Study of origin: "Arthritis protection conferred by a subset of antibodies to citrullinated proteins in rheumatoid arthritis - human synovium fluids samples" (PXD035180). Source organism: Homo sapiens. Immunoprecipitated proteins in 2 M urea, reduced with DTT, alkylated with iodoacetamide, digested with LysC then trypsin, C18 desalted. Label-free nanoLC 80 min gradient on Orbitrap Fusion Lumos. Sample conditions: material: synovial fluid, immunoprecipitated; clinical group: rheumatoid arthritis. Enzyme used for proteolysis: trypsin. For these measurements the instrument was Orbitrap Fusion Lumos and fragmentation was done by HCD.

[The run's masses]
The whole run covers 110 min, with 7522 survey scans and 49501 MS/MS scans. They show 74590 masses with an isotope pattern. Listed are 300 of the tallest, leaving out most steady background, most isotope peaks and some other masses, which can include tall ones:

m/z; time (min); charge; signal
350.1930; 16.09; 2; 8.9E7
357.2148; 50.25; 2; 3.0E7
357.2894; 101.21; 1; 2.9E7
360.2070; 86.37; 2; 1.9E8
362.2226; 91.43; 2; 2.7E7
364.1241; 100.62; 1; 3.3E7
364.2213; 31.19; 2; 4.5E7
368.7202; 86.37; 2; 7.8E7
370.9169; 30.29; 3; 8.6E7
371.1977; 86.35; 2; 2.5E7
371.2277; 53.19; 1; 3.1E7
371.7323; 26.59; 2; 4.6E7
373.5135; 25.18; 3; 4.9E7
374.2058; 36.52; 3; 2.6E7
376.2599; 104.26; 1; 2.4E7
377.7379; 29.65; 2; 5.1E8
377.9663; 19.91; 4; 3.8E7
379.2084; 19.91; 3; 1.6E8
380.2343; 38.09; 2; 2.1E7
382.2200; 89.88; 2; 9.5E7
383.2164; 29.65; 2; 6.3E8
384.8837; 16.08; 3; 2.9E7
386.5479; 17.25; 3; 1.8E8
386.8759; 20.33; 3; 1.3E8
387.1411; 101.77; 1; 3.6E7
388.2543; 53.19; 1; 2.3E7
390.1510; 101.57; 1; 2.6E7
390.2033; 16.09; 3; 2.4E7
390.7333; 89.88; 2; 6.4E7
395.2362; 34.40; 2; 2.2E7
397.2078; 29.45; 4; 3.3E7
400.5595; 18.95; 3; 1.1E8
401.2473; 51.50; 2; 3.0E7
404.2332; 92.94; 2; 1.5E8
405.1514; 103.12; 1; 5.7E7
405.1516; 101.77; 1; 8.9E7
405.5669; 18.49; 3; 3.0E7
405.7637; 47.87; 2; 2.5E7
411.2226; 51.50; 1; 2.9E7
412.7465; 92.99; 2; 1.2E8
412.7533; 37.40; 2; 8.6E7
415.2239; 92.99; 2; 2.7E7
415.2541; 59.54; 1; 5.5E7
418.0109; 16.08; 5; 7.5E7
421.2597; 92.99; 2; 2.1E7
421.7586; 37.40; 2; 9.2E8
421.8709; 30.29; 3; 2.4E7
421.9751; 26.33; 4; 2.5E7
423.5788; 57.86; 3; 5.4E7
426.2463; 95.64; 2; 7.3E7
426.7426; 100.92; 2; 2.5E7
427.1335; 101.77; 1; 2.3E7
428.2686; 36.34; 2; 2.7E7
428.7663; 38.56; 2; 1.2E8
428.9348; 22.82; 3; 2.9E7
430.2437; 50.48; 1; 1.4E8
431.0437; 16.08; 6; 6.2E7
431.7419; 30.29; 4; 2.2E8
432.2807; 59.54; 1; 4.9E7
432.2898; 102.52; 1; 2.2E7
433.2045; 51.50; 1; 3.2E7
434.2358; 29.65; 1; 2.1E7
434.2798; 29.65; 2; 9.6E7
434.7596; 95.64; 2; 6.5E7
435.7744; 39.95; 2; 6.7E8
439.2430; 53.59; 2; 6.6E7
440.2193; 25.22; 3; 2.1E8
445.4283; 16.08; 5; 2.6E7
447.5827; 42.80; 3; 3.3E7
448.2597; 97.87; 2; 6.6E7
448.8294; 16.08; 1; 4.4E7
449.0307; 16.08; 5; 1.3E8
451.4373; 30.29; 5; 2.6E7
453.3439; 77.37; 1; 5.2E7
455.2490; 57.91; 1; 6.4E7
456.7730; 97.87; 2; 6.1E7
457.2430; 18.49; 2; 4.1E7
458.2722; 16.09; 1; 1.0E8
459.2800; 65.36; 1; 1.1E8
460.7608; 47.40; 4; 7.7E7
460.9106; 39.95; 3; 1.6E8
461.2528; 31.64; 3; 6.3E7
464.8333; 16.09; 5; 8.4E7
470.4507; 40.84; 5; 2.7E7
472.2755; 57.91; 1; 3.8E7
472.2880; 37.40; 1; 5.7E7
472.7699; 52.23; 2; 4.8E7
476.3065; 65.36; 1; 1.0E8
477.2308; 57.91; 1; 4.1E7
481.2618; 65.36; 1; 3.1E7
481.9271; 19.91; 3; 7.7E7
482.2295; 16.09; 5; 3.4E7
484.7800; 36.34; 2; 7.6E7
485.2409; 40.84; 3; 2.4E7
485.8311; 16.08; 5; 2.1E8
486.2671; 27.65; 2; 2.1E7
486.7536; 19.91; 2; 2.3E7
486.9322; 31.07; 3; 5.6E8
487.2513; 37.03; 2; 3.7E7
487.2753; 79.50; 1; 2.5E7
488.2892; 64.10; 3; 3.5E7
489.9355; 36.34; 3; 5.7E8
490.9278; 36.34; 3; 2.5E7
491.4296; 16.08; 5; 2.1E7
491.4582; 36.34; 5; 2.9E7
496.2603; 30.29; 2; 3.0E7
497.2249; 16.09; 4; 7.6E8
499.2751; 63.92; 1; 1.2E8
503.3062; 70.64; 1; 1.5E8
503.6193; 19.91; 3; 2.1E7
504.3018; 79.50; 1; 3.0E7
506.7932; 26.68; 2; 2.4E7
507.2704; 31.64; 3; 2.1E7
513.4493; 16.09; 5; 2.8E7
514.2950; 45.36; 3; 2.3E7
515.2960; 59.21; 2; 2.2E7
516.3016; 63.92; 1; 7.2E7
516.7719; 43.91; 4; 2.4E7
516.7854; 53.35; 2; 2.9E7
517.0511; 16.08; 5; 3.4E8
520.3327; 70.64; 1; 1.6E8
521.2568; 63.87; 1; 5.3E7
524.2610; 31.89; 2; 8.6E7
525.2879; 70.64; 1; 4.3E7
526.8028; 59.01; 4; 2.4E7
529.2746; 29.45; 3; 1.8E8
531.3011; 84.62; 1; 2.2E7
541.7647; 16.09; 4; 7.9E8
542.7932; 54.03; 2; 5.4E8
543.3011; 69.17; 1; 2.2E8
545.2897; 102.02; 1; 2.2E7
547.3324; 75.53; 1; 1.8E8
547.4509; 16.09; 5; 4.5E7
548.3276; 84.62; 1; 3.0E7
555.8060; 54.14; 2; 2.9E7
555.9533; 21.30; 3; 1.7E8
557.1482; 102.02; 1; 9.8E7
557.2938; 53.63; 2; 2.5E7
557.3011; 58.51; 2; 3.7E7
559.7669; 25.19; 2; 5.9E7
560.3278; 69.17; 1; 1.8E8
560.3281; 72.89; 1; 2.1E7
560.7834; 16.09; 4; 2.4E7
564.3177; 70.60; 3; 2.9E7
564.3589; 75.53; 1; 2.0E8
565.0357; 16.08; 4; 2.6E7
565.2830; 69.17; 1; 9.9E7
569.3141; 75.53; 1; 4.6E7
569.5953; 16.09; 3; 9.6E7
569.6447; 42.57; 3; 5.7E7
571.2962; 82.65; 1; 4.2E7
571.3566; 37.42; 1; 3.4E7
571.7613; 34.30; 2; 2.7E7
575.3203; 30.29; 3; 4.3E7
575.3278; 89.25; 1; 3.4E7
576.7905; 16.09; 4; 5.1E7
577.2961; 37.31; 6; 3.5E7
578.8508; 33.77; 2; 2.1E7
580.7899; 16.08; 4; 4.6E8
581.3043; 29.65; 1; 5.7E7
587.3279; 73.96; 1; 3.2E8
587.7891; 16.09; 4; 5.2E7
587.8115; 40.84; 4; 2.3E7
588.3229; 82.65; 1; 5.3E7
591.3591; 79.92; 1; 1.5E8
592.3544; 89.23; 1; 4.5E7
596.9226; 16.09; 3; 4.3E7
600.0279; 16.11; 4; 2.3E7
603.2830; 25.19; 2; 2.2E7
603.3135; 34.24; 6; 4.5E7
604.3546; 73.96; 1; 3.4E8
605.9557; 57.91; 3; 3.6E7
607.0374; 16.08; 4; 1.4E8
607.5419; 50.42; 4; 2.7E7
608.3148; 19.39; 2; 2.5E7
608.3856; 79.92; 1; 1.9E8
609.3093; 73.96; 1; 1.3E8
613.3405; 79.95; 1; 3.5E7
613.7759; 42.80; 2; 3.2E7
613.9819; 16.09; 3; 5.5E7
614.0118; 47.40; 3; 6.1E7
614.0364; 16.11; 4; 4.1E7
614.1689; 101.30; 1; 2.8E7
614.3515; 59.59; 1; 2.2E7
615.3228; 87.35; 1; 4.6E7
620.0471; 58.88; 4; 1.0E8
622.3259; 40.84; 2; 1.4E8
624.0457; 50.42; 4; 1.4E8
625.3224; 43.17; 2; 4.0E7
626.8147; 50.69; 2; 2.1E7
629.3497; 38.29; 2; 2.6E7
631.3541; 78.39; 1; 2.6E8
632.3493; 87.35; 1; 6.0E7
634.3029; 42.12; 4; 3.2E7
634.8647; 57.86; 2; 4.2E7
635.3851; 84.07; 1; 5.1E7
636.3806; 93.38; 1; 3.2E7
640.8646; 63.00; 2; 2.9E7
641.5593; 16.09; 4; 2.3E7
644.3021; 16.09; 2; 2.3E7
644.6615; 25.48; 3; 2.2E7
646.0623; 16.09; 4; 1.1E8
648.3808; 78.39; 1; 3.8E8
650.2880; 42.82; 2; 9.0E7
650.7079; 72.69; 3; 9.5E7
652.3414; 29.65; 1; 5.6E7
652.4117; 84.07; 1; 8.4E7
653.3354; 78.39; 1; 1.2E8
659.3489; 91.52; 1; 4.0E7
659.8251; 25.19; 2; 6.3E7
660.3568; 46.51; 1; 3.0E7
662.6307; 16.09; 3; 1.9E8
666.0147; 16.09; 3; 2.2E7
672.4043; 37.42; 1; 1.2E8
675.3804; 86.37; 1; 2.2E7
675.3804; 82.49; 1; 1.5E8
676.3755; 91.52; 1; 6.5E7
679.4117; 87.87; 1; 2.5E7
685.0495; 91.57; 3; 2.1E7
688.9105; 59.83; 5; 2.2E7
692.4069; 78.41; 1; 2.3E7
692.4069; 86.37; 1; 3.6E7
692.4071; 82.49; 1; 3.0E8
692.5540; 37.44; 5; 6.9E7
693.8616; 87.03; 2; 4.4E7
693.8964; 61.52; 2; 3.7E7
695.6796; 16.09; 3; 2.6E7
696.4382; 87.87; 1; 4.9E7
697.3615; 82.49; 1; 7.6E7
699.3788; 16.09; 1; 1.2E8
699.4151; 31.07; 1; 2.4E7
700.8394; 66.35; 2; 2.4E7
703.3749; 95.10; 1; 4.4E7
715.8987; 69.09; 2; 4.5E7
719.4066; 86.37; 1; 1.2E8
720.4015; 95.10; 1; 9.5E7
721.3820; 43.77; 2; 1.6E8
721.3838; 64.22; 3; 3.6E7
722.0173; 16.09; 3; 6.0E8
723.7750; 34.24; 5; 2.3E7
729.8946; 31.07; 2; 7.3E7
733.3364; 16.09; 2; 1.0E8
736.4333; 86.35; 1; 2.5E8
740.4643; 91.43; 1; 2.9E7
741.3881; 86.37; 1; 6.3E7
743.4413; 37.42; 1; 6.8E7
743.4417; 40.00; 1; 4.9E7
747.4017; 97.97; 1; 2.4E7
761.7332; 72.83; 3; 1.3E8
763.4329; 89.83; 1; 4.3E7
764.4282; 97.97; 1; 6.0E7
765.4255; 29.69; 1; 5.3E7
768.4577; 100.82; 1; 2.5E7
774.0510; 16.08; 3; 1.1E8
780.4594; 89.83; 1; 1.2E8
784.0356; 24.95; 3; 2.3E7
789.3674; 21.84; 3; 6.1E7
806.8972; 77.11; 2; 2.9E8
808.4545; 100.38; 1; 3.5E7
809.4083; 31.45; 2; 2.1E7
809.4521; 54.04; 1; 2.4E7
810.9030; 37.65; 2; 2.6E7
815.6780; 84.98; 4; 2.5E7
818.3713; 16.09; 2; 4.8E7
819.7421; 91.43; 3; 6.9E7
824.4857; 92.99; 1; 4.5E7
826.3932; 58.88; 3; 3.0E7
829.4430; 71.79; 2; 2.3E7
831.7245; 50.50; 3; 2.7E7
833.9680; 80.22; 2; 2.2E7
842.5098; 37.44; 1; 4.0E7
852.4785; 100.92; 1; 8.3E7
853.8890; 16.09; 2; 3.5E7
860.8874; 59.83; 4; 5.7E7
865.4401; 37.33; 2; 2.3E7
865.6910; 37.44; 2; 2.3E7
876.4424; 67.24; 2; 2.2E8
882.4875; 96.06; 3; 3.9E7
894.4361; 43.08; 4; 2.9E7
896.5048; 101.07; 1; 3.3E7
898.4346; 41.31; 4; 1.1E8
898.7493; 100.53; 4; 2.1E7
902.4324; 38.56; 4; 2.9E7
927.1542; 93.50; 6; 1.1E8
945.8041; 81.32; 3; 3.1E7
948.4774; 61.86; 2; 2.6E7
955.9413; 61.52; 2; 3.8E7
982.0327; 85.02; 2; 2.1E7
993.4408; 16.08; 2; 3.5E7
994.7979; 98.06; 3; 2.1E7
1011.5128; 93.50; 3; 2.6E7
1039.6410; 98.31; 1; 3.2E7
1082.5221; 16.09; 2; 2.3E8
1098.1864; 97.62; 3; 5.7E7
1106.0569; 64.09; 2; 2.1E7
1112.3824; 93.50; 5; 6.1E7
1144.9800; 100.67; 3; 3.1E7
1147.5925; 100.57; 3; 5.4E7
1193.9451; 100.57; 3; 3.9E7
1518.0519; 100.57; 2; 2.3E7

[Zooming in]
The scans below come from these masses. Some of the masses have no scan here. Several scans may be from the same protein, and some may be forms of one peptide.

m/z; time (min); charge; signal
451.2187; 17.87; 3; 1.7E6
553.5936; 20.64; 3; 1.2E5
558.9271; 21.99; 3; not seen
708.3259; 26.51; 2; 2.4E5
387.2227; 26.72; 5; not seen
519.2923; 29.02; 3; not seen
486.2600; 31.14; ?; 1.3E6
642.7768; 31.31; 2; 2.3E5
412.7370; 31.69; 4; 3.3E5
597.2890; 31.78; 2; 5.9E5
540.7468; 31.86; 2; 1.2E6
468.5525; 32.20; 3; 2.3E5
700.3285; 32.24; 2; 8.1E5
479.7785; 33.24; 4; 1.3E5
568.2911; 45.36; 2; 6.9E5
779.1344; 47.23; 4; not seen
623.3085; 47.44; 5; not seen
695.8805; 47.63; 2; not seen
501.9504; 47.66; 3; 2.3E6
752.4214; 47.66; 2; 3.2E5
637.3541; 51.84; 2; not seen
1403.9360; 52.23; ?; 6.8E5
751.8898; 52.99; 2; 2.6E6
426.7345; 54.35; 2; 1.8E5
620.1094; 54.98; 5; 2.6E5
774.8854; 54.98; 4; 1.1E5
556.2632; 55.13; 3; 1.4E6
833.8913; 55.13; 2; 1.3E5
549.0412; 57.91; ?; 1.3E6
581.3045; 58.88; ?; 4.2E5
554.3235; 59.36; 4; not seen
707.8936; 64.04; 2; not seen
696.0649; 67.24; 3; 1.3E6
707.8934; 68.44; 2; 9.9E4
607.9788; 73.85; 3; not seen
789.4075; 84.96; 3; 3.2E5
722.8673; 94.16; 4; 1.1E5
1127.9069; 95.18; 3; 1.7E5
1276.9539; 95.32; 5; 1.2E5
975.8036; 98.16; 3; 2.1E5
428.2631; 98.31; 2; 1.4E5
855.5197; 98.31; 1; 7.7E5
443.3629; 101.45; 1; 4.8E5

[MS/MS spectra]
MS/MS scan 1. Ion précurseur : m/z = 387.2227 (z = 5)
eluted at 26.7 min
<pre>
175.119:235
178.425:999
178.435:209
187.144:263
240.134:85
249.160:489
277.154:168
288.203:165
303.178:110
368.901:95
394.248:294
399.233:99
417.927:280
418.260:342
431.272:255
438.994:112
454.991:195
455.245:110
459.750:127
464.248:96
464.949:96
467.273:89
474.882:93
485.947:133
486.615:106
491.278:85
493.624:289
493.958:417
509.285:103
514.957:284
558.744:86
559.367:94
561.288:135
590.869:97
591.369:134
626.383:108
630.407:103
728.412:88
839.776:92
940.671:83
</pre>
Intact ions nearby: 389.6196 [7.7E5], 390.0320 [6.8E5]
Matches:
* IYISGM(ox)APRPSLAKKQR [99%]
Protein: Vitronectin (VTN, P04004)
Peak assignments: a2 at 249.160; y11+++ iso1 at 418.260; y10+++ at 394.248; y14+++ at 514.957; y11+++ at 417.927; y3 at 431.272; y1 at 175.119; b2 at 277.154; y10++ iso1 at 591.369; y13+++ at 485.947; y2 at 303.178; y11++ at 626.383; y5 at 630.407; y10++ at 590.869; y4 at 559.367; y13++ at 728.412

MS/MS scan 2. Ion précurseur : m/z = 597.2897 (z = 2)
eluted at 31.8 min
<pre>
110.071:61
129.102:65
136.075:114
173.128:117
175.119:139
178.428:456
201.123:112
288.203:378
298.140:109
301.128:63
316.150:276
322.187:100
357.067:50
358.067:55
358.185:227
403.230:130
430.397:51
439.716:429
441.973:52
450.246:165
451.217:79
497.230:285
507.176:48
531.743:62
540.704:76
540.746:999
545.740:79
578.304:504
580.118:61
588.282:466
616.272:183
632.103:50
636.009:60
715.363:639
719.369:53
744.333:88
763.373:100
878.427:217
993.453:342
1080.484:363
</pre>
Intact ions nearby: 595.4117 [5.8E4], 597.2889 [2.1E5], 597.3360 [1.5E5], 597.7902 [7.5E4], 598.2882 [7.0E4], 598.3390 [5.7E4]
Matches:
* ISDYHQQFR [99%]
Protein: Apolipoprotein B-100 (APOB, P04114)
Peak assignments: y8++ at 540.746; y5 at 715.363; y4 at 578.304; parent-H2O++ at 588.282; y6++ at 439.716; y8 at 1080.484; y7 at 993.453; y7++ at 497.230; b3 at 316.150; y5++ at 358.185; y6 at 878.427; b5 at 616.272; y3 at 450.246; y1 at 175.119; a2 at 173.128; imm(Y) at 136.075; b2 at 201.123; b3-H2O at 298.140; y2 at 322.187; b6 at 744.333; int. YH at 301.128; y8-H2O++ at 531.743; imm(H) at 110.071

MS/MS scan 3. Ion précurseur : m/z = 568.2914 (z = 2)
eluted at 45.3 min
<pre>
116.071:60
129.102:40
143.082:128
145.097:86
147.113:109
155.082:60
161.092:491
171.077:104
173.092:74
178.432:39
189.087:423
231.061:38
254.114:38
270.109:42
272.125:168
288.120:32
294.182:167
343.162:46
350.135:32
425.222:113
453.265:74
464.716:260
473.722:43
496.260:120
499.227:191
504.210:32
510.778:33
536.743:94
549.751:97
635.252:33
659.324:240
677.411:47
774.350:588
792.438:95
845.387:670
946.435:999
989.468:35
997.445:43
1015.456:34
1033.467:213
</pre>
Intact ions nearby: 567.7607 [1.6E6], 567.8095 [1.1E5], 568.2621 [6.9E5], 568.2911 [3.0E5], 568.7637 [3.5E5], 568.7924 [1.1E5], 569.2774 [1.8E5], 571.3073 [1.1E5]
Matches:
* DDIDVRFQK [85%]
Protein: Apolipoprotein B-100 (APOB, P04114)
Peak assignments: y1 at 147.113; y6 at 792.438; y7++ at 453.265; y5 at 677.411; y1-H2O at 129.102; b2 at 231.061; b8 at 989.468; y8++ at 510.778

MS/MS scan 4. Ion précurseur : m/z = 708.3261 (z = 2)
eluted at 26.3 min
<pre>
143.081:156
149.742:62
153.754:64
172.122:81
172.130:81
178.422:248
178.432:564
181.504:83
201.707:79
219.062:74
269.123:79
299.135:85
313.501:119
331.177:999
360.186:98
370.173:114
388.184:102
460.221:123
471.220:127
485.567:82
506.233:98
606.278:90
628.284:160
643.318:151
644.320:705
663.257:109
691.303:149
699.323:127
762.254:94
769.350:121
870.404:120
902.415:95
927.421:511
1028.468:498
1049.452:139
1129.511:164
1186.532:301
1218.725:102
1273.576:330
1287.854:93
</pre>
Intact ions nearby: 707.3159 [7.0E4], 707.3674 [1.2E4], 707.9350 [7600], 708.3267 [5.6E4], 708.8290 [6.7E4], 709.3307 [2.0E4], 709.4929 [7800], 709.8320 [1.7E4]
Matches:
* AASGTTGTYQEW(ox)K [75%]
Protein: Apolipoprotein B-100 (APOB, P04114), if the peptide is right
Peak assignments: y2-H2O at 331.177; y7 at 927.421; y8 at 1028.468; y11 at 1273.576; y10 at 1186.532; y9 at 1129.511; y11-H2O++ at 628.284; b2 at 143.081; b11-H2O at 1049.452; b6-H2O at 471.220; parent-H2O++ at 699.323; y3-H2O at 460.221; y5 at 769.350; y6 at 870.404; b5-H2O at 370.173; b5 at 388.184; y8-NH3++ at 506.233; a5 at 360.186; y4 at 606.278; b4-H2O at 269.123

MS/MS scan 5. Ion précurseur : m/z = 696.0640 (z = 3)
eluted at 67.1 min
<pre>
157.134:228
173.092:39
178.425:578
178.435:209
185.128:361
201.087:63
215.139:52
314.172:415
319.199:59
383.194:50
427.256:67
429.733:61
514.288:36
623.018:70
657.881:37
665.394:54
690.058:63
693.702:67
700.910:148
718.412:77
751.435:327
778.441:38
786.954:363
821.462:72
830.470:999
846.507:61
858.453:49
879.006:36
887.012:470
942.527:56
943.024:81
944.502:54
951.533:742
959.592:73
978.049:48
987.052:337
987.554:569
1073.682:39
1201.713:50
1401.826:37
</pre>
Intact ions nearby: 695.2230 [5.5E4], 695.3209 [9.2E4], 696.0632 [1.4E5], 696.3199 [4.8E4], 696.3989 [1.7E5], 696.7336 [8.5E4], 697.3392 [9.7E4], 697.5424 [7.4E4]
Matches:
* IAELSATAQEIIKSQAIATK [99%]
Protein: Apolipoprotein B-100 (APOB, P04114)
Peak assignments: y16++ at 830.470; y18++ at 951.533; y19++ iso1 at 987.554; y17++ at 887.012; b3 at 314.172; y15++ at 786.954; b2 at 185.128; y19++ at 987.052; y14++ at 751.435; a2 at 157.134; y13++ at 700.910; y18-NH3++ at 943.024; y7 at 718.412; y9 at 959.592; y16-H2O++ at 821.462; b4 at 427.256; int. AE at 201.087; parent-H2O+++ at 690.058; y8 at 846.507; y3 at 319.199; y18-H2O++ at 942.527; y12++ at 665.394; y11 at 1201.713; y19-H2O++ at 978.049; int. AT at 173.092; y15-NH3++ at 778.441; b5 at 514.288

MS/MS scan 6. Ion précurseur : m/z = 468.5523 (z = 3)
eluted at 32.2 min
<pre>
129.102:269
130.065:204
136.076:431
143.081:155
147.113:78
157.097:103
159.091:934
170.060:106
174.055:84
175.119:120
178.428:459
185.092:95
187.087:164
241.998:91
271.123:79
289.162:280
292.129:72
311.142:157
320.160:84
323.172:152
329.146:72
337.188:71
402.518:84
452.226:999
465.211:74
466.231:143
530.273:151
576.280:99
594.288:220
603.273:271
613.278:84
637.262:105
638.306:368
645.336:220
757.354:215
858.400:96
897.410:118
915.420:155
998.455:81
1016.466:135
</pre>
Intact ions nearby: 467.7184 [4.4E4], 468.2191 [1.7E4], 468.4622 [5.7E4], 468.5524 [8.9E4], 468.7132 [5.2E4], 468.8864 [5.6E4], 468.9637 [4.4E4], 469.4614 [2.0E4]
Matches:
* AASGTTGTYQEW(kyn)K [90%]
Protein: Apolipoprotein B-100 (APOB, P04114)
Peak assignments: imm(W) at 159.091; imm(Y) at 136.076; y1-H2O at 129.102; y4 at 594.288; y5 at 757.354; b2 at 143.081; y7 at 915.420; y3 at 466.231; y8 at 1016.466; y7-H2O at 897.410; y4-H2O at 576.280; y6 at 858.400; y2-NH3 at 320.160; y8-H2O at 998.455; y1 at 147.113; y2 at 337.188

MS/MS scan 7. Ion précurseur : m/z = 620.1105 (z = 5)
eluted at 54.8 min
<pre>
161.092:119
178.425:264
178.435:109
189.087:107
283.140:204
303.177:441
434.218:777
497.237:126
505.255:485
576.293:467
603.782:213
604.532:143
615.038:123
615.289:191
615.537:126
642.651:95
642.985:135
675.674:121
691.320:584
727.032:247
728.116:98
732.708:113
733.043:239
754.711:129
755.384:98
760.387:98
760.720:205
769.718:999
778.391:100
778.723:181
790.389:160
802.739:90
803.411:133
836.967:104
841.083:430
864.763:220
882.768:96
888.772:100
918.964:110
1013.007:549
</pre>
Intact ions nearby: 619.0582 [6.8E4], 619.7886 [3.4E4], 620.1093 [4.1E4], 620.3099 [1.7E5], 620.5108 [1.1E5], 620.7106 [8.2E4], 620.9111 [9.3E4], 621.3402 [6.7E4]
Matches:
* TSAGTRQPQFISRDWHGVPGQVDAAMAGR [90%]
Protein: Vitronectin (VTN, P04004)
Peak assignments: b21+++ at 769.718; y4 at 434.218; y7 at 691.320; b18++ at 1013.007; y5 at 505.255; y6 at 576.293; y3 at 303.177; b23+++ at 841.083; b20+++ at 727.032; b24+++ at 864.763; int. PGQ at 283.140; y8 at 790.389; b17+++ iso1 at 642.985; int. PGQVD at 497.237; b18+++ at 675.674; a2 at 161.092; b2 at 189.087; b17+++ at 642.651; b22+++ at 802.739

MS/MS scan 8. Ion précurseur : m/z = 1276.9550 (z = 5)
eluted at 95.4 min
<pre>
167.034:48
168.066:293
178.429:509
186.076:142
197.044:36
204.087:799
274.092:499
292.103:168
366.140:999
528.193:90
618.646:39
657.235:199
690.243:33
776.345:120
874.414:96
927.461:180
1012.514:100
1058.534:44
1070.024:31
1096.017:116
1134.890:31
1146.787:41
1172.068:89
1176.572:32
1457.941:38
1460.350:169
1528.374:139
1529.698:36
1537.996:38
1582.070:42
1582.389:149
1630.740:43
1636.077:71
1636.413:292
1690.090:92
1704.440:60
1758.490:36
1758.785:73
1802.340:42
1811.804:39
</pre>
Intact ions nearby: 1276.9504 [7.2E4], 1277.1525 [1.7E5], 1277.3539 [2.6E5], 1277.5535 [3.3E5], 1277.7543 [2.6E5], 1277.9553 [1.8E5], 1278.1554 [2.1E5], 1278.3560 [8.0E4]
Matches: not identified

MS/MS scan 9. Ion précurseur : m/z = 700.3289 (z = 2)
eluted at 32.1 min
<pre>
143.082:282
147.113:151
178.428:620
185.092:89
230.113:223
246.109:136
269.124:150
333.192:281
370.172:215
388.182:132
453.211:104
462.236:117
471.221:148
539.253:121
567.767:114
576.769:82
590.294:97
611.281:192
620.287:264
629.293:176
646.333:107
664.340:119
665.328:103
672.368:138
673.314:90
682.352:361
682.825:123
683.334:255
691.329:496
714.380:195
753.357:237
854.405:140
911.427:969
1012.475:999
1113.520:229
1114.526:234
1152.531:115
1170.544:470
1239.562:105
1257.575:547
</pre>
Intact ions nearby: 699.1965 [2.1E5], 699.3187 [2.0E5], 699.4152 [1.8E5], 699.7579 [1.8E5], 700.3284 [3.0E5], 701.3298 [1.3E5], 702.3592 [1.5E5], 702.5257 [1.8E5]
Compared with scan 6, the neutral mass is about 3.99 Da lighter. The peaks in common include scan 6's b2 and y1. Moved by the same mass: scan 6's y2 to 333.192, y3 to 462.236, y4 to 590.294, y5 to 753.357, y6 to 854.405.
Matches:
* AASGTTGTYQEWK [99%]
Protein: Apolipoprotein B-100 (APOB, P04114)
Peak assignments: y8 at 1012.475; y7 at 911.427; y11 at 1257.575; parent-H2O++ at 691.329; y10 at 1170.544; b2 at 143.082; y2 at 333.192; y11-H2O++ at 620.287; y5 at 753.357; y9 iso1 at 1114.526; y9 at 1113.520; b3 at 230.113; b5-H2O at 370.172; y11++ at 629.293; y1 at 147.113; b4-H2O at 269.124; b6-H2O at 471.221; y6 at 854.405; int. SGT at 246.109; b5 at 388.182; y3 at 462.236; y10-H2O at 1152.531; y11-H2O at 1239.562; y4 at 590.294; y10-H2O++ at 576.769

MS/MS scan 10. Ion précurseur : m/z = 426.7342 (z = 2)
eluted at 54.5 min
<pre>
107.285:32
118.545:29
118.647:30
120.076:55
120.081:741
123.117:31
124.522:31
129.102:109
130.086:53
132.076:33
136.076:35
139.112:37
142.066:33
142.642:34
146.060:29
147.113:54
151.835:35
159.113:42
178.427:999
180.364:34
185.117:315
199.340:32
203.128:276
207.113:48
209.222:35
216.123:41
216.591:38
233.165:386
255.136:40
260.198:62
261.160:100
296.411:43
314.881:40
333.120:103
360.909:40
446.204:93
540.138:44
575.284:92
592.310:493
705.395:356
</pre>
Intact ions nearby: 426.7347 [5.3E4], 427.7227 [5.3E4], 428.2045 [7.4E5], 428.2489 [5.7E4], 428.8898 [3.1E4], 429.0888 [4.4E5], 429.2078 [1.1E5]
Matches:
* FLYPANK [70%]
Protein: Fructose-1,6-bisphosphatase 1 (FBP1, P09467), if the peptide is right
Peak assignments: imm(F) at 120.081; b5 at 592.310; a2 at 233.165; y6 at 705.395; y1-H2O at 129.102; b2 at 261.160; int. YPAN at 446.204; y5-NH3 at 575.284; y1 at 147.113; y1-NH3 at 130.086; imm(Y) at 136.076

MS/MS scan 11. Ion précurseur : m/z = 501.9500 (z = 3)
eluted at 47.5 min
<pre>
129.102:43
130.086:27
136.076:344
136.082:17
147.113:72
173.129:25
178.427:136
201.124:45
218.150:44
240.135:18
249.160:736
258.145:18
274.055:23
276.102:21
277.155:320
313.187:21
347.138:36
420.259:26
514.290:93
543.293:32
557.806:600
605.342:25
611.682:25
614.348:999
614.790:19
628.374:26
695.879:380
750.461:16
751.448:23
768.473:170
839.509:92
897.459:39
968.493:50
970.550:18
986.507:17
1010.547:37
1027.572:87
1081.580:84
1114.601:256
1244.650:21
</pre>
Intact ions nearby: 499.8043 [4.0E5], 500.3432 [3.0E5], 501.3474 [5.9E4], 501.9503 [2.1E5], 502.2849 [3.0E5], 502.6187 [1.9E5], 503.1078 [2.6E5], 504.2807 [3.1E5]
Matches:
* IYISGMAPRPSLAK [99%]
Protein: Vitronectin (VTN, P04004)
Peak assignments: y12++ at 614.348; a2 at 249.160; y11++ at 557.806; y13++ at 695.879; imm(Y) at 136.076; b2 at 277.155; y11 at 1114.601; y7 at 768.473; y10++ at 514.290; y8 at 839.509; y10 at 1027.572; y1 at 147.113; y2-NH3 at 201.124; y2 at 218.150; y1-H2O at 129.102; y10-NH3 at 1010.547; int. SGMA at 347.138; y1-NH3 at 130.086; y8++ at 420.259; y12-H2O++ at 605.342; y7-NH3 at 751.448; int. SGM at 276.102; y9 at 970.550; int. ISG-H2O at 240.135; int. ISG at 258.145; y7-H2O at 750.461

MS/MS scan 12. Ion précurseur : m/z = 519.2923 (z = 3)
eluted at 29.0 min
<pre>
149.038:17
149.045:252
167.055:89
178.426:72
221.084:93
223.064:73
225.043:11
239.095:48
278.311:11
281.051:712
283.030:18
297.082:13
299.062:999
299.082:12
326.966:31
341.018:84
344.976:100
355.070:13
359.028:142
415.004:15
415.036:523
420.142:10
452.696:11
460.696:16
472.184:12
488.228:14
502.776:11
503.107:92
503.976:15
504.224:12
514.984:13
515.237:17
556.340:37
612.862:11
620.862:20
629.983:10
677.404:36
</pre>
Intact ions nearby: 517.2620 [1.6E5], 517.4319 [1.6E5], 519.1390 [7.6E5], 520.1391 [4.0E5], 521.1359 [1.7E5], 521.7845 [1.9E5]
Matches:
* SDLEVAHYKLKPR [65%]
Protein: Complement component C8 beta chain (C8B, P07358), if the peptide is right
Peak assignments: y9++ at 556.340; y11++ at 677.404; y10++ at 620.862

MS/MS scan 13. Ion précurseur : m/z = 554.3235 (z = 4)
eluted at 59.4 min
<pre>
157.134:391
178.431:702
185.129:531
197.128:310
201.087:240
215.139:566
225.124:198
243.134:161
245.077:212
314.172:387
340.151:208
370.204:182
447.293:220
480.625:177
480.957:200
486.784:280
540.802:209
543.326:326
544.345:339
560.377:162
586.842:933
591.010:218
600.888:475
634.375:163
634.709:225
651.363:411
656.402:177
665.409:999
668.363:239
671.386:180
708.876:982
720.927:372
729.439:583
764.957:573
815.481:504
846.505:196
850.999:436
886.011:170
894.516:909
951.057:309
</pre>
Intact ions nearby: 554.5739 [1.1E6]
Relative to scan 5, this peptide measures about 128.09 Da heavier. The peaks in common include that scan's b2 and b3. Moved by the same mass, divided by the ion's charge: that scan's y3 to 447.293 (y4 here), y7 to 846.505 (y8 here), y12++ to 729.439 (y13++ here), y13++ to 764.957 (y14++ here), y14++ to 815.481 (y15++ here).
Matches:
* IAELSATAQEIIKSQAIATKK [99%]
Protein: Apolipoprotein B-100 (APOB, P04114)
Peak assignments: y12++ at 665.409; y17++ at 894.516; y13++ at 729.439; y14++ at 764.957; int. EL-CO at 215.139; b2 at 185.129; y15++ at 815.481; y11++ at 600.888; y16++ at 850.999; a2 at 157.134; b3 at 314.172; y13-NH3++ at 720.927; y10++ at 544.345; y18++ at 951.057; int. AE at 201.087; b7-H2O at 668.363; y18+++ iso1 at 634.709; y4 at 447.293; int. EL-H2O at 225.124; y8 at 846.505; y12-H2O++ at 656.402; y17-NH3++ at 886.011; y18+++ at 634.375; y5 at 560.377; int. EL at 243.134

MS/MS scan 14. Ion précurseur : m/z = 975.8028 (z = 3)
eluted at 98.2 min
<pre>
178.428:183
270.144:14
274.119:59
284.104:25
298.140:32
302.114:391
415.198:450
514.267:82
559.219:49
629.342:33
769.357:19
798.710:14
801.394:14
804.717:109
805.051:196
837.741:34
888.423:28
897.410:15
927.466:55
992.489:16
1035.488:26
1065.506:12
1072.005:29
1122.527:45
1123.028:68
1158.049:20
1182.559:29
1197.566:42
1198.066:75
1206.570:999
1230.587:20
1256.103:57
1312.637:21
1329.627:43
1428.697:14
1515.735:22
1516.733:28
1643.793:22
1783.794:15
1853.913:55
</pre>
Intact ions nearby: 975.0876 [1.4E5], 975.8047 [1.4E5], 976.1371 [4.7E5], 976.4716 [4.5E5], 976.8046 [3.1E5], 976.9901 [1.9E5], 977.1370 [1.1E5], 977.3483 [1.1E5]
Matches:
* DWLVPATC(cam)EPIQSVFFFSGDKYYR [99%]
Protein: Vitronectin (VTN, P04004)
Peak assignments: y20++ at 1206.570; b3 at 415.198; b2 at 302.114; b4 at 514.267; y20-NH3++ at 1198.066; y18++ iso1 at 1123.028; a2 at 274.119; y21++ at 1256.103; y15 at 1853.913; y15++ at 927.466; int. PATC(cam)E at 559.219; y18++ at 1122.527; y10 at 1329.627; y20-H2O++ at 1197.566; y21+++ at 837.741; y4 at 629.342; y17++ at 1072.005; y9 at 1182.559; y7 at 888.423; y12 iso1 at 1516.733; y8 at 1035.488; b2-H2O at 284.104; y12 at 1515.735; y13 at 1643.793; y22++ at 1312.637; y19++ at 1158.049; y11 at 1428.697; y6 at 801.394; int. PAT at 270.144

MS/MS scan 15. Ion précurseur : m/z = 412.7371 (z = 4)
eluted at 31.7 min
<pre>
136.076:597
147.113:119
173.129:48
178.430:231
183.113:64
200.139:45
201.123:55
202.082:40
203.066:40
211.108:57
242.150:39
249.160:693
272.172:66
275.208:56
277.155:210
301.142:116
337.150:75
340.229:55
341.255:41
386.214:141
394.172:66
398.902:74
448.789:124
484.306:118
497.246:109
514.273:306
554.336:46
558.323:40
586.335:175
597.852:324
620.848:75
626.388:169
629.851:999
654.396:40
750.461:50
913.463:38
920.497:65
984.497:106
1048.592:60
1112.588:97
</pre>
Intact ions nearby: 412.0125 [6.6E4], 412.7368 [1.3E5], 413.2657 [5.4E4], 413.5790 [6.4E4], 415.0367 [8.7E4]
Compared with scan 1, the neutral mass is about 284.16 Da lighter. The peaks in common include scan 1's b2. Shifted by that mass, divided by the ion's charge: that scan's y3 to 147.113 (y1 here), y4 to 275.208 (y2 here), y10++ to 448.789 (y8++ here), y11++ to 484.306 (y9++ here), y13++ to 586.335 (y11++ here).
Matches:
* IYISGM(ox)APRPSLAKK [99%]
Protein: Vitronectin (VTN, P04004)
Peak assignments: y12++ at 629.851; a2 at 249.160; imm(Y) at 136.076; y12-CH4SO++ at 597.852; b2 at 277.155; y11++ at 586.335; y6-NH3 at 626.388; y8++ at 448.789; y1 at 147.113; y9++ at 484.306; y12-H2O++ at 620.848; int. IS-H2O at 183.113; y2 at 275.208; int. IS at 201.123; int. IS-CO at 173.129; y11-CH4SO++ at 554.336; int. AK at 200.139

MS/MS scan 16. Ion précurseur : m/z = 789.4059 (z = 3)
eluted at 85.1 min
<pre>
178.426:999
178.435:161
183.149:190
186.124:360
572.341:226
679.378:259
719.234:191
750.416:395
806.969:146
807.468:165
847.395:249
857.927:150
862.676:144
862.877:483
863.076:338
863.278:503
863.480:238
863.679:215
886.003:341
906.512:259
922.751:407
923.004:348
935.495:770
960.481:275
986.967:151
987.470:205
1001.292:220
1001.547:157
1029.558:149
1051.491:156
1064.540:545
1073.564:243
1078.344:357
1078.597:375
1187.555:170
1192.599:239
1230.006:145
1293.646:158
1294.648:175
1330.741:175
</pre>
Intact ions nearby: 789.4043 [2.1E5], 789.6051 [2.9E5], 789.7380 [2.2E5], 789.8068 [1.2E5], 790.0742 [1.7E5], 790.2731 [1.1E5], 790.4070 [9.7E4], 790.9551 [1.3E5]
Matches:
* AQNLYQELLTQEGQASFQGLK [90%]
Protein: Apolipoprotein B-100 (APOB, P04114)
Peak assignments: y9 at 935.495; y10 at 1064.540; y7 at 750.416; b8 at 960.481; y6 at 679.378; b7 at 847.395; b9 at 1073.564; y11 at 1192.599; y12 iso1 at 1294.648; y12 at 1293.646

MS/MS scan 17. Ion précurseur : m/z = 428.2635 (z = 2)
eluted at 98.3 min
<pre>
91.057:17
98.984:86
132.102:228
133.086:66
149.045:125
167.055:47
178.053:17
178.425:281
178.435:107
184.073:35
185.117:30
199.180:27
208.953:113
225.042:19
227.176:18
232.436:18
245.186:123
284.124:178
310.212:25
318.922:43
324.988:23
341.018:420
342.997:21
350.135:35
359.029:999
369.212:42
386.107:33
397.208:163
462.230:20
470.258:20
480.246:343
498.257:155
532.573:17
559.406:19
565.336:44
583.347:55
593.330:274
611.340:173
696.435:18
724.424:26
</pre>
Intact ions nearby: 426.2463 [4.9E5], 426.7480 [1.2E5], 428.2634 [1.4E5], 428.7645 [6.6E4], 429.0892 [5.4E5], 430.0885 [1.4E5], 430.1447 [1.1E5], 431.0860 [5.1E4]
Matches:
* PGELTIIL [99%]
Protein: Apolipoprotein B-100 (APOB, P04114)
Peak assignments: b5-H2O at 480.246; b6-H2O at 593.330; y1 at 132.102; b3 at 284.124; b6 at 611.340; b4 at 397.208; b5 at 498.257; y2 at 245.186; a6 at 583.347; a4 at 369.212; b7 at 724.424; a5 at 470.258; y2-H2O at 227.176

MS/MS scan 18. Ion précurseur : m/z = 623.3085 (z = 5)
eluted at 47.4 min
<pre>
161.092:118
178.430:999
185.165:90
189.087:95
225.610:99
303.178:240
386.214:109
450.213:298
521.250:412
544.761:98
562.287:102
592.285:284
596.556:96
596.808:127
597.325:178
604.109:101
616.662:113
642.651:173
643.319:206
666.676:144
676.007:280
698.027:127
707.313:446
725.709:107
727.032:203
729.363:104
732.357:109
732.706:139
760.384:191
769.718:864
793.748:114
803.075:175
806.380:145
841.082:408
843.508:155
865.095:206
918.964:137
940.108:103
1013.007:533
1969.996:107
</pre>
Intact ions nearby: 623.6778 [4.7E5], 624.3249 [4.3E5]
Compared with scan 7, the neutral mass is about 15.99 Da heavier. The peaks in common include that scan's b2, b17+++, b18++, b20+++, b21+++, b23+++ and y3. Moved by the same mass: scan 7's y4 to 450.213, y5 to 521.250, y6 to 592.285, y7 to 707.313, y8 to 806.380.
Matches:
* TSAGTRQPQFISRDWHGVPGQVDAAM(ox)AGR [90%]
Protein: Vitronectin (VTN, P04004)
Peak assignments: b21+++ at 769.718; b18++ at 1013.007; y7 at 707.313; y5 at 521.250; b23+++ at 841.082; y4 at 450.213; y6 at 592.285; y3 at 303.178; y7-CH4SO at 643.319; b20+++ at 727.032; b17+++ at 642.651; y8 at 806.380; a2 at 161.092; y4-CH4SO at 386.214; y20+++ at 729.363; y4++ at 225.610; y11++ at 544.761; b2 at 189.087

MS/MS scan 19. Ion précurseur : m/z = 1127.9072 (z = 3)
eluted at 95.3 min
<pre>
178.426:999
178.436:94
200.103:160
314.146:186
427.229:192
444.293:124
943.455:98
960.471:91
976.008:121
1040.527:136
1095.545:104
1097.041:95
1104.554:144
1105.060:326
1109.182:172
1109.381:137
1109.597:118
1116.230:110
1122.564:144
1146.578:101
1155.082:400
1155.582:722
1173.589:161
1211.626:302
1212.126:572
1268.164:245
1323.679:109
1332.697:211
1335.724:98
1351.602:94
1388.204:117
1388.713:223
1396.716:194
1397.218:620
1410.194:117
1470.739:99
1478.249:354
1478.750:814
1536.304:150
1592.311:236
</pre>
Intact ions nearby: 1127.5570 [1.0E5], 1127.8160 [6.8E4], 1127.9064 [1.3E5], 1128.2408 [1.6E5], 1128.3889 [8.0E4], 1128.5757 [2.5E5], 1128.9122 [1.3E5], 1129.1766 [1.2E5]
Matches:
* AQNLYQELLTQEGQASFQGLKDNVFDGLVR [90%]
Protein: Apolipoprotein B-100 (APOB, P04114)
Peak assignments: y26++ iso1 at 1478.750; y21++ iso1 at 1155.582; y25++ iso1 at 1397.218; y22++ iso1 at 1212.126; y21++ at 1155.082; y26++ at 1478.249; y20++ iso1 at 1105.060; y22++ at 1211.626; y23++ at 1268.164; y25-NH3++ iso1 at 1388.713; y24++ at 1332.697; y25++ at 1396.716; b4 at 427.229; b3 at 314.146; b2 at 200.103; y20++ at 1104.554; y19++ at 1040.527; y4 at 444.293; y18++ at 976.008; y25-NH3++ at 1388.204; y24-H2O++ at 1323.679; y20-H2O++ at 1095.545; y21-NH3++ at 1146.578; b8-NH3 at 943.455; b8 at 960.471

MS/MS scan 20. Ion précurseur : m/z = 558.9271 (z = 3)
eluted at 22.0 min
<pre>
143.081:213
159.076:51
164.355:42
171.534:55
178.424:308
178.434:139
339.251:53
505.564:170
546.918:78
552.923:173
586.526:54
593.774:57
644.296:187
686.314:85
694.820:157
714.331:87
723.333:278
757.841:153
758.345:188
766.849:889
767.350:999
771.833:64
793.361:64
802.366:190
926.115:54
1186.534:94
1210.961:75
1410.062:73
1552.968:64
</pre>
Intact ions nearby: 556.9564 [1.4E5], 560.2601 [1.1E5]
Matches:
* AASGTTGTYQEW(diox)KDK [35%]
Protein: Apolipoprotein B-100 (APOB, P04114), if the peptide is right
Peak assignments: y13++ iso1 at 767.350; y13++ at 766.849; y12++ at 723.333; b2 at 143.081; y14++ at 802.366; y13-H2O++ iso1 at 758.345; y10++ at 644.296; parent-H2O+++ at 552.923; y11++ at 694.820; y13-H2O++ at 757.841; y9 at 1186.534; y12-H2O++ at 714.331; y11-NH3++ at 686.314; y14-H2O++ at 793.361; y9++ at 593.774; int. AS at 159.076

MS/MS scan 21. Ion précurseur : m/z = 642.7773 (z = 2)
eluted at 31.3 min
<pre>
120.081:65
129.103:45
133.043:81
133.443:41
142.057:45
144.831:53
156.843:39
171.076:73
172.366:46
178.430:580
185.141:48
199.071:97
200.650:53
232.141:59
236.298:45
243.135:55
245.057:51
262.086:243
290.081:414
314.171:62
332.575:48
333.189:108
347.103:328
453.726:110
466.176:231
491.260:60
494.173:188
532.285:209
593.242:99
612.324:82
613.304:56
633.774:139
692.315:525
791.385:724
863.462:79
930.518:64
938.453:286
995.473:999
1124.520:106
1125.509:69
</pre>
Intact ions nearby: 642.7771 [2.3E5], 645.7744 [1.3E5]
Matches:
* C(cam)EGFVC(cam)AQTGR [99%]
Protein: Complement component C8 beta chain (C8B, P07358)
Peak assignments: y9 at 995.473; y7 at 791.385; y6 at 692.315; b2 at 290.081; b3 at 347.103; y8 at 938.453; a2 at 262.086; a4 at 466.176; y5 at 532.285; b4 at 494.173; parent-H2O++ at 633.774; y3 at 333.189; y10 at 1124.520; b5 at 593.242; a1 at 133.043; imm(F) at 120.081; y2 at 232.141

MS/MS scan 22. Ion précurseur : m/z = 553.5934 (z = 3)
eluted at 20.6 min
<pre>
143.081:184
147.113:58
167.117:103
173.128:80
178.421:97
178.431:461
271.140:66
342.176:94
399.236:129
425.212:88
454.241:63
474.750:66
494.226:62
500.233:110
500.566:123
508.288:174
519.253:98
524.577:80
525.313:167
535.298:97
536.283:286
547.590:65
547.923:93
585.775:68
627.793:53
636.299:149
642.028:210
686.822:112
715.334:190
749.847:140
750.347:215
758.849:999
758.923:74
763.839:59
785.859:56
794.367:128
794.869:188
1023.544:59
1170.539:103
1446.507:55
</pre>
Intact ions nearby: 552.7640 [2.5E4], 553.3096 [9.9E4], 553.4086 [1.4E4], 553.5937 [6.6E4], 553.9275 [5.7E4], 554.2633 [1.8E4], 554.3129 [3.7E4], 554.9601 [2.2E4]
Compared with scan 9, this peptide measures about 259.12 Da heavier. The peaks in common include scan 9's b2 and y1. Moved by the same mass, divided by the ion's charge: that scan's y7 to 1170.539 (y9 here), y11++ to 758.849 (y13++ here).
Matches:
* AASGTTGTYQEW(ox)KDK [70%]
Protein: Apolipoprotein B-100 (APOB, P04114), if the peptide is right
Peak assignments: y13++ at 758.849; y13-H2O++ iso1 at 750.347; y12++ at 715.334; y14++ iso1 at 794.869; b2 at 143.081; y10++ at 636.299; y13-H2O++ at 749.847; y14++ at 794.367; y11++ at 686.822; y9 at 1170.539; parent-NH3+++ at 547.923; y6++ at 425.212; y9++ at 585.775; parent-H2O+++ at 547.590; y1 at 147.113; y14-NH3++ at 785.859

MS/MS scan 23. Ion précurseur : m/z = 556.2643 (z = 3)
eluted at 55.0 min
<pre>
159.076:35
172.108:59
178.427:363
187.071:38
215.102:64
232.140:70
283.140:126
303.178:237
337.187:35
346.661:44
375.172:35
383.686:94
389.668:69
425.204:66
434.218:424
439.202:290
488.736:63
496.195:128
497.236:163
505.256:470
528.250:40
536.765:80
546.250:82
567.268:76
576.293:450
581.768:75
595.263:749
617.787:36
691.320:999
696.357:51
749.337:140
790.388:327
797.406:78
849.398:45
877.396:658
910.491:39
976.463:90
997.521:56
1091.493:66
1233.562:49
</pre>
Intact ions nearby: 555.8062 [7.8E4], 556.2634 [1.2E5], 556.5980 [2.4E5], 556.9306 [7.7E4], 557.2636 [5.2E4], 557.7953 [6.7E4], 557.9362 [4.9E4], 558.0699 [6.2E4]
Against scan 7, this peptide measures about 1429.75 Da lighter. The peaks in common include scan 7's y3, y4, y5, y6, y7 and y8.
Matches:
* DWHGVPGQVDAAMAGR [99%]
Protein: Vitronectin (VTN, P04004)
Peak assignments: y7 at 691.320; b5 at 595.263; b8 at 877.396; y5 at 505.256; y6 at 576.293; y4 at 434.218; y8 at 790.388; b8++ at 439.202; y3 at 303.178; int. PGQVD at 497.236; b7 at 749.337; b4 at 496.195; int. PGQ at 283.140; b9 at 976.463; b10++ at 546.250; y11++ at 536.765; a5 at 567.268; b11++ at 581.768; y2 at 232.140; b10 at 1091.493; int. VD at 215.102; b9++ at 488.736; b12 at 1233.562; a8 at 849.398; b6++ at 346.661; y11-NH3++ at 528.250; int. DA at 187.071; b7++ at 375.172; int. DA-CO at 159.076

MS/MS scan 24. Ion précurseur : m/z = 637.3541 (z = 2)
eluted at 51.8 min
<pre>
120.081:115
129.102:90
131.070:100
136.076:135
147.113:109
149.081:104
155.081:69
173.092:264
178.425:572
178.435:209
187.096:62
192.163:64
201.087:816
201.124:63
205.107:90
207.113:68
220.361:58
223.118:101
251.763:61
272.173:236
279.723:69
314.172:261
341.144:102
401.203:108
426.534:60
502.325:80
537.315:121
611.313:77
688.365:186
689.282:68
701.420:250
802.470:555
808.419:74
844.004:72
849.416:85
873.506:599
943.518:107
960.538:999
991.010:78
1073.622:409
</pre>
Matches:
* AELSATAQEIIK [99%]
Protein: Apolipoprotein B-100 (APOB, P04114)
Peak assignments: y9 at 960.538; b2 at 201.087; y8 at 873.506; y7 at 802.470; y10 at 1073.622; a2 at 173.092; b3 at 314.172; y6 at 701.420; y10++ at 537.315; y1 at 147.113; b4 at 401.203; y9-NH3 at 943.518; y1-H2O at 129.102; y4 at 502.325; int. LS at 201.124

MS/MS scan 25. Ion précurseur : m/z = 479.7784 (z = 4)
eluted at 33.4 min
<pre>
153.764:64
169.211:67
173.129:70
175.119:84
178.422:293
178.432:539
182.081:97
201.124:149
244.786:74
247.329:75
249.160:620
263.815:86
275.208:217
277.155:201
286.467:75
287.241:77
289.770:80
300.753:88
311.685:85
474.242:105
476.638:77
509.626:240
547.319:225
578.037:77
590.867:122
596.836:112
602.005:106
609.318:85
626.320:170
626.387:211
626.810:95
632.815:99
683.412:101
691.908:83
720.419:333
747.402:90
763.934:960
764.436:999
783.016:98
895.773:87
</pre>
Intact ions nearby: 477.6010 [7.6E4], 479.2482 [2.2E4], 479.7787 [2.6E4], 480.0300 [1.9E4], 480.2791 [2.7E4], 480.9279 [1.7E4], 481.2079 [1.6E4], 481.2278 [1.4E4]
Relative to scan 1, the neutral mass is about 15.99 Da lighter. The peaks in common include that scan's b2, y1, y10++ and y11++. Moved by the same mass, divided by the ion's charge: scan 1's y13++ to 720.419, y14+++ to 509.626.
Matches:
* IYISGMAPRPSLAKKQR [90%]
Protein: Vitronectin (VTN, P04004)
Peak assignments: y14++ iso1 at 764.436; y14++ at 763.934; a2 at 249.160; y13++ at 720.419; y14+++ at 509.626; y15+++ at 547.319; y11++ at 626.387; b2 at 277.155; int. IS at 201.124; y10++ at 590.867; y1 at 175.119; y12++ at 691.908; int. IS-CO at 173.129

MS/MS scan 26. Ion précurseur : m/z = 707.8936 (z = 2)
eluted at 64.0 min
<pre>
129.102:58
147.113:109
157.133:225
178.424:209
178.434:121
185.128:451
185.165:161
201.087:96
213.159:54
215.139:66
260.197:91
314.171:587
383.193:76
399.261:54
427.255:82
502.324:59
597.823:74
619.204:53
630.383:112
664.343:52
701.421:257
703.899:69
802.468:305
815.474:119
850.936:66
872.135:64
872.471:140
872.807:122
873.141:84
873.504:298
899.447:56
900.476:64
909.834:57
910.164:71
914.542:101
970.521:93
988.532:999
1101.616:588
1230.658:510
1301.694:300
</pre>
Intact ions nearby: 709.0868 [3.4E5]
Compared with scan 24, the neutral mass is about 141.08 Da heavier. Shared peaks include scan 24's y1, y4, y6, y7 and y8. Shifted by that mass: that scan's y9 to 1101.616 (y10 here).
Matches:
* IAELS(fo)ATAQEIIK [90%]
Protein: Apolipoprotein B-100 (APOB, P04114)
Peak assignments: y9 at 988.532; y10 at 1101.616; b3 at 314.171; y11 at 1230.658; b2 at 185.128; y7 at 802.468; y12 at 1301.694; y8 at 873.504; y6 at 701.421; a2 at 157.133; y5 at 630.383; y1 at 147.113; int. AE at 201.087; y9-H2O at 970.521; y2 at 260.197; b4 at 427.255; y4 at 502.324; y1-H2O at 129.102; a4 at 399.261

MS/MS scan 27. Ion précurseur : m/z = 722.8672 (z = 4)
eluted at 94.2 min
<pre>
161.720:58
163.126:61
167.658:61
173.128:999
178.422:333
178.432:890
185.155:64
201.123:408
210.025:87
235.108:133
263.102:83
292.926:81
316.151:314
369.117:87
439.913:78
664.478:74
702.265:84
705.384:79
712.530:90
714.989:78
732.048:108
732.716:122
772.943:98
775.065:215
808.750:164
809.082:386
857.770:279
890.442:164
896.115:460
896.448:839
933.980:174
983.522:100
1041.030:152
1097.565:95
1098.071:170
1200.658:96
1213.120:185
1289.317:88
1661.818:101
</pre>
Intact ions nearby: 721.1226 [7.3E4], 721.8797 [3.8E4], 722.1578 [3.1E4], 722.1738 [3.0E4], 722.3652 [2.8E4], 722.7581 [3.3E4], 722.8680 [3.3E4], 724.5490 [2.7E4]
Matches:
* SLDFTELDVAAEKIDRFM(ox)QAVTGWK via the M+2 peak [80%]
* SLDFTELDVAAEKIDRFMQAVTGW(ox)K via the M+2 peak [10%]
Protein: Angiotensinogen (AGT, P01019)
Peak assignments for the first candidate: a2 at 173.128; y23+++ iso1 at 896.448; y23+++ at 896.115; b2 at 201.123; y21+++ iso1 at 809.082; b3 at 316.151; y22+++ at 857.770; y20+++ at 775.065; y16++ at 933.980; y19++ iso1 at 1098.071; y21+++ at 808.750; y18++ at 1041.030; int. DF-CO at 235.108; y19+++ at 732.048; y17++ at 983.522; y19++ at 1097.565; int. DF at 263.102

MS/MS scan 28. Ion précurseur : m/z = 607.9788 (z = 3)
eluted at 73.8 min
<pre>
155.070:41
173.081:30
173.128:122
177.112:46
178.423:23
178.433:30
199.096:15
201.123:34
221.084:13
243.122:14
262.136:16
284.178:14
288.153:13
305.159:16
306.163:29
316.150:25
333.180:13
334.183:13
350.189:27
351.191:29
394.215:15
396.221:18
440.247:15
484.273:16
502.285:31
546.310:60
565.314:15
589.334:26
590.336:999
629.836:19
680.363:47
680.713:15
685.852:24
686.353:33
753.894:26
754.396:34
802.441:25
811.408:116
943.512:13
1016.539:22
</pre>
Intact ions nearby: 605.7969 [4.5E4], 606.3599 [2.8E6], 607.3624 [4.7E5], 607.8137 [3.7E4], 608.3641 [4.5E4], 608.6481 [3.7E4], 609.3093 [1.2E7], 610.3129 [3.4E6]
Matches:
* SLDFTELDVAAEKIDR [90%]
Protein: Angiotensinogen (AGT, P01019)
Peak assignments: a2 at 173.128; y14++ at 811.408; y12++ at 680.363; b2 at 201.123; y13++ iso1 at 754.396; y13++ at 753.894; y7 at 802.441; b3 at 316.150; y9 at 1016.539; y11++ at 629.836; y10++ at 565.314; a3 at 288.153

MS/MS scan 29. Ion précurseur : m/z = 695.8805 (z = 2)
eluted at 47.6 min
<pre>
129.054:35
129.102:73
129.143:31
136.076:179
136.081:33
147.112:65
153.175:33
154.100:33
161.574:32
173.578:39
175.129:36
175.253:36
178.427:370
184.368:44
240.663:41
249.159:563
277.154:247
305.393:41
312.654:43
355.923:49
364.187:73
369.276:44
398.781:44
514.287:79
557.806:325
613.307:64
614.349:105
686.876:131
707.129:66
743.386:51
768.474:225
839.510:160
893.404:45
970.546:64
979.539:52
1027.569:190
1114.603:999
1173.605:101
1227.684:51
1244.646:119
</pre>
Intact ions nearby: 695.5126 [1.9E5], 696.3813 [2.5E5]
Against scan 11, the neutral mass is about 113.08 Da lighter. Recurring here: that scan's y7, y8, y9, y10, y10++, y11, y11++ and y12++.
Matches:
* YISGMAPRPSLAK [99%]
Protein: Vitronectin (VTN, P04004)
Peak assignments: y11 at 1114.603; a2 at 249.159; y11++ at 557.806; b2 at 277.154; y7 at 768.474; y10 at 1027.569; imm(Y) at 136.076; y8 at 839.510; parent-H2O++ at 686.876; b12 at 1244.646; y12++ at 614.349; b11 at 1173.605; y10++ at 514.287; b3 at 364.187; y1-H2O at 129.102; y1 at 147.112; y9 at 970.546; y12 at 1227.684

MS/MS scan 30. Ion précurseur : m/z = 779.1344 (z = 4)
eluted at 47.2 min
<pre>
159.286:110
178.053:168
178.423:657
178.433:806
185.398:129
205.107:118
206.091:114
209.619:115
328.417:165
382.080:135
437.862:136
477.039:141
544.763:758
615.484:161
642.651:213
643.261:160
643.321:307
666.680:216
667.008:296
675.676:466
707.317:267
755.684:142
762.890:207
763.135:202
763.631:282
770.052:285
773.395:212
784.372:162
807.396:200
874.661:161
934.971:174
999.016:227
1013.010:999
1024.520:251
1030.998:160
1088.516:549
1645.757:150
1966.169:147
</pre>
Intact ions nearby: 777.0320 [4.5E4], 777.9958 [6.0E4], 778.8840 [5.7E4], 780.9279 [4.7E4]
Matches:
* TSAGTRQPQFISRDWHGVPGQVDAAM(ox)AGR via the M+1 peak [60%]
Protein: Vitronectin (VTN, P04004), if the peptide is right
Peak assignments: b18++ at 1013.010; y11++ at 544.763; y11 at 1088.516; b18+++ at 675.676; y7-CH4SO at 643.321; y7 at 707.317; y11-CH4SO at 1024.520; b17+++ at 642.651; b14++ at 773.395; parent-CH4SO++++ at 762.890; parent-CH4SO++++ iso1 at 763.135; b16++ at 934.971; y15++ at 784.372

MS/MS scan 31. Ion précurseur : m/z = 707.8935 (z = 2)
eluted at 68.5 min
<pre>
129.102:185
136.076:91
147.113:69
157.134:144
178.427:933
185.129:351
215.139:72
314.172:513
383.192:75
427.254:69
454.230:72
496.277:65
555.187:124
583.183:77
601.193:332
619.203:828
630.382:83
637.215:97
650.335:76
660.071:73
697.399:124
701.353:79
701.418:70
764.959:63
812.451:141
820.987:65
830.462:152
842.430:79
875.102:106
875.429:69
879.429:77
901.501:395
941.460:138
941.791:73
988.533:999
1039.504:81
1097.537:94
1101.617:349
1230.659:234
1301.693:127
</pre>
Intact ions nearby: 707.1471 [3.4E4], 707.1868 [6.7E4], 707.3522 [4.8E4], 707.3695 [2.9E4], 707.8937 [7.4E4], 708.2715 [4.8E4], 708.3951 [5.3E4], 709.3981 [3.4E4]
Same precursor as scan 26, but 4 min later. A modification may sit on another residue here, which would move the fragments between the two sites. Shared peaks include that scan's b4, y1, y5, y6, y9, y10, y11 and y12.
Matches:
* IAELSAT(fo)AQEIIK [90%]
Protein: Apolipoprotein B-100 (APOB, P04114)
Peak assignments: y9 at 988.533; b3 at 314.172; y8 at 901.501; b2 at 185.129; y10 at 1101.617; y11 at 1230.659; y1-H2O at 129.102; y7 at 830.462; a2 at 157.134; y7-H2O at 812.451; y12 at 1301.693; y5 at 630.382; y6 at 701.418; b4 at 427.254; y1 at 147.113; b5-H2O at 496.277

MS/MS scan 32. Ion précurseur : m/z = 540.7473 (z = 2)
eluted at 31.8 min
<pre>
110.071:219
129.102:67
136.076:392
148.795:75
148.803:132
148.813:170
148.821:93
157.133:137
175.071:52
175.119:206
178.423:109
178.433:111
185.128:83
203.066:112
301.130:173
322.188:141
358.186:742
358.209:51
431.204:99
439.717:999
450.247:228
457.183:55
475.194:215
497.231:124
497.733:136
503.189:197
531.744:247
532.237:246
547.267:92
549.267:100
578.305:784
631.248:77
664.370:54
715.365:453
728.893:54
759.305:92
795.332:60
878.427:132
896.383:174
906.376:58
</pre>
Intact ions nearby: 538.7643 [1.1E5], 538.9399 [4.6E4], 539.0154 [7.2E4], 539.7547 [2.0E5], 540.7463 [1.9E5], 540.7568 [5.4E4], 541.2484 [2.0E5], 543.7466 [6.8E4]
Relative to scan 2, the neutral mass is about 113.08 Da lighter. Recurring here: scan 2's y2, y3, y4, y5, y5++, y6, y6++ and y7++. Shifted by that mass: that scan's b3 to 203.066 (b2 here), b5 to 503.189 (b4 here), b6 to 631.248 (b5 here).
Matches:
* SDYHQQFR [99%]
Protein: Apolipoprotein B-100 (APOB, P04114)
Peak assignments: y6++ at 439.717; y4 at 578.305; y5++ at 358.186; y5 at 715.365; imm(Y) at 136.076; parent-H2O++ at 531.744; parent-NH3++ at 532.237; y3 at 450.247; imm(H) at 110.071; a4 at 475.194; y1 at 175.119; b4 at 503.189; int. YH at 301.130; y2 at 322.188; y7++ iso1 at 497.733; y6 at 878.427; y7++ at 497.231; b2 at 203.066; y6-NH3++ at 431.204; b6 at 759.305; b5 at 631.248; b7 at 906.376; a2 at 175.071

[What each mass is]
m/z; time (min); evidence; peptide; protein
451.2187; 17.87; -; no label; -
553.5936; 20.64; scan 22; AASGTTGTYQEW(ox)KDK (uncertain); APOB, if the peptide is right
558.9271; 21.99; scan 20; AASGTTGTYQEW(diox)KDK (only a guess); APOB, if the peptide is right
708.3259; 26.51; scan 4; AASGTTGTYQEW(ox)K (uncertain); APOB, if the peptide is right
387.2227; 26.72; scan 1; IYISGM(ox)APRPSLAKKQR; VTN
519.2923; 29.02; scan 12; SDLEVAHYKLKPR (uncertain); C8B, if the peptide is right
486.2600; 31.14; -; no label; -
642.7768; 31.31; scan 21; C(cam)EGFVC(cam)AQTGR; C8B
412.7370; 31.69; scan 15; IYISGM(ox)APRPSLAKK; VTN
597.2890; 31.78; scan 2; ISDYHQQFR; APOB
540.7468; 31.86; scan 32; SDYHQQFR; APOB
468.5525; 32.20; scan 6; AASGTTGTYQEW(kyn)K; APOB
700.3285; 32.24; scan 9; AASGTTGTYQEWK; APOB
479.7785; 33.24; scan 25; IYISGMAPRPSLAKKQR; VTN
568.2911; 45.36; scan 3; DDIDVRFQK; APOB
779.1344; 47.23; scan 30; TSAGTRQPQFISRDWHGVPGQVDAAM(ox)AGR via the M+1 peak (uncertain); VTN, if the peptide is right
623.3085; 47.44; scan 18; TSAGTRQPQFISRDWHGVPGQVDAAM(ox)AGR; VTN
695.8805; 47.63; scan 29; YISGMAPRPSLAK; VTN
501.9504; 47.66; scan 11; IYISGMAPRPSLAK; VTN
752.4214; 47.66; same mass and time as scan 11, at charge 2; IYISGMAPRPSLAK; VTN
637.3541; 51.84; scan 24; AELSATAQEIIK; APOB
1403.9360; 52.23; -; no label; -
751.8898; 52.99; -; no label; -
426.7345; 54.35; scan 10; FLYPANK (uncertain); FBP1, if the peptide is right
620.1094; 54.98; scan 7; TSAGTRQPQFISRDWHGVPGQVDAAMAGR; VTN
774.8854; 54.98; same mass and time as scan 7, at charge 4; TSAGTRQPQFISRDWHGVPGQVDAAMAGR; VTN
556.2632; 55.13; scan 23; DWHGVPGQVDAAMAGR; VTN
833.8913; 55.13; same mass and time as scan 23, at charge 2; DWHGVPGQVDAAMAGR; VTN
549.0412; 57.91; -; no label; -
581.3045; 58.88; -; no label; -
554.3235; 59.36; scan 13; IAELSATAQEIIKSQAIATKK; APOB
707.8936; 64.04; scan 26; IAELS(fo)ATAQEIIK; APOB
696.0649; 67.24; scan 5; IAELSATAQEIIKSQAIATK; APOB
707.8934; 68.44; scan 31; IAELSAT(fo)AQEIIK; APOB
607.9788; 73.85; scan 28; SLDFTELDVAAEKIDR; AGT
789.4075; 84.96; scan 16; AQNLYQELLTQEGQASFQGLK; APOB
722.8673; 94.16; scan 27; SLDFTELDVAAEKIDRFM(ox)QAVTGWK via the M+2 peak (site uncertain); AGT
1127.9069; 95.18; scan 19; AQNLYQELLTQEGQASFQGLKDNVFDGLVR; APOB
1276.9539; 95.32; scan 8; no label; -
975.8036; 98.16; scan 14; DWLVPATC(cam)EPIQSVFFFSGDKYYR; VTN
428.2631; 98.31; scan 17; PGELTIIL; APOB
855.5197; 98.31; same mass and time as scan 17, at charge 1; PGELTIIL; APOB
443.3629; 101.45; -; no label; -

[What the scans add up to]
- Scans 1, 7, 11, 14, 15, 18, 23, 25 and 29: 7 peptides of Vitronectin (VTN, P04004). These scans cover residues 325-370 and 423-446 of its 478 residues. Scan 30 may belong here too.
- Scans 2, 3, 5, 6, 9, 13, 16, 17, 19, 24, 26, 31 and 32: 11 peptides of Apolipoprotein B-100 (APOB, P04114). These scans cover residues 4124-4145, 4148-4177, 4466-4486, 4488-4496 and 4556-4563 of its 4563 residues. Scans 4, 20 and 22 may belong here too.
- Scans 27 and 28: 2 peptides of Angiotensinogen (AGT, P01019). These scans cover residues 229-253 of its 476 residues.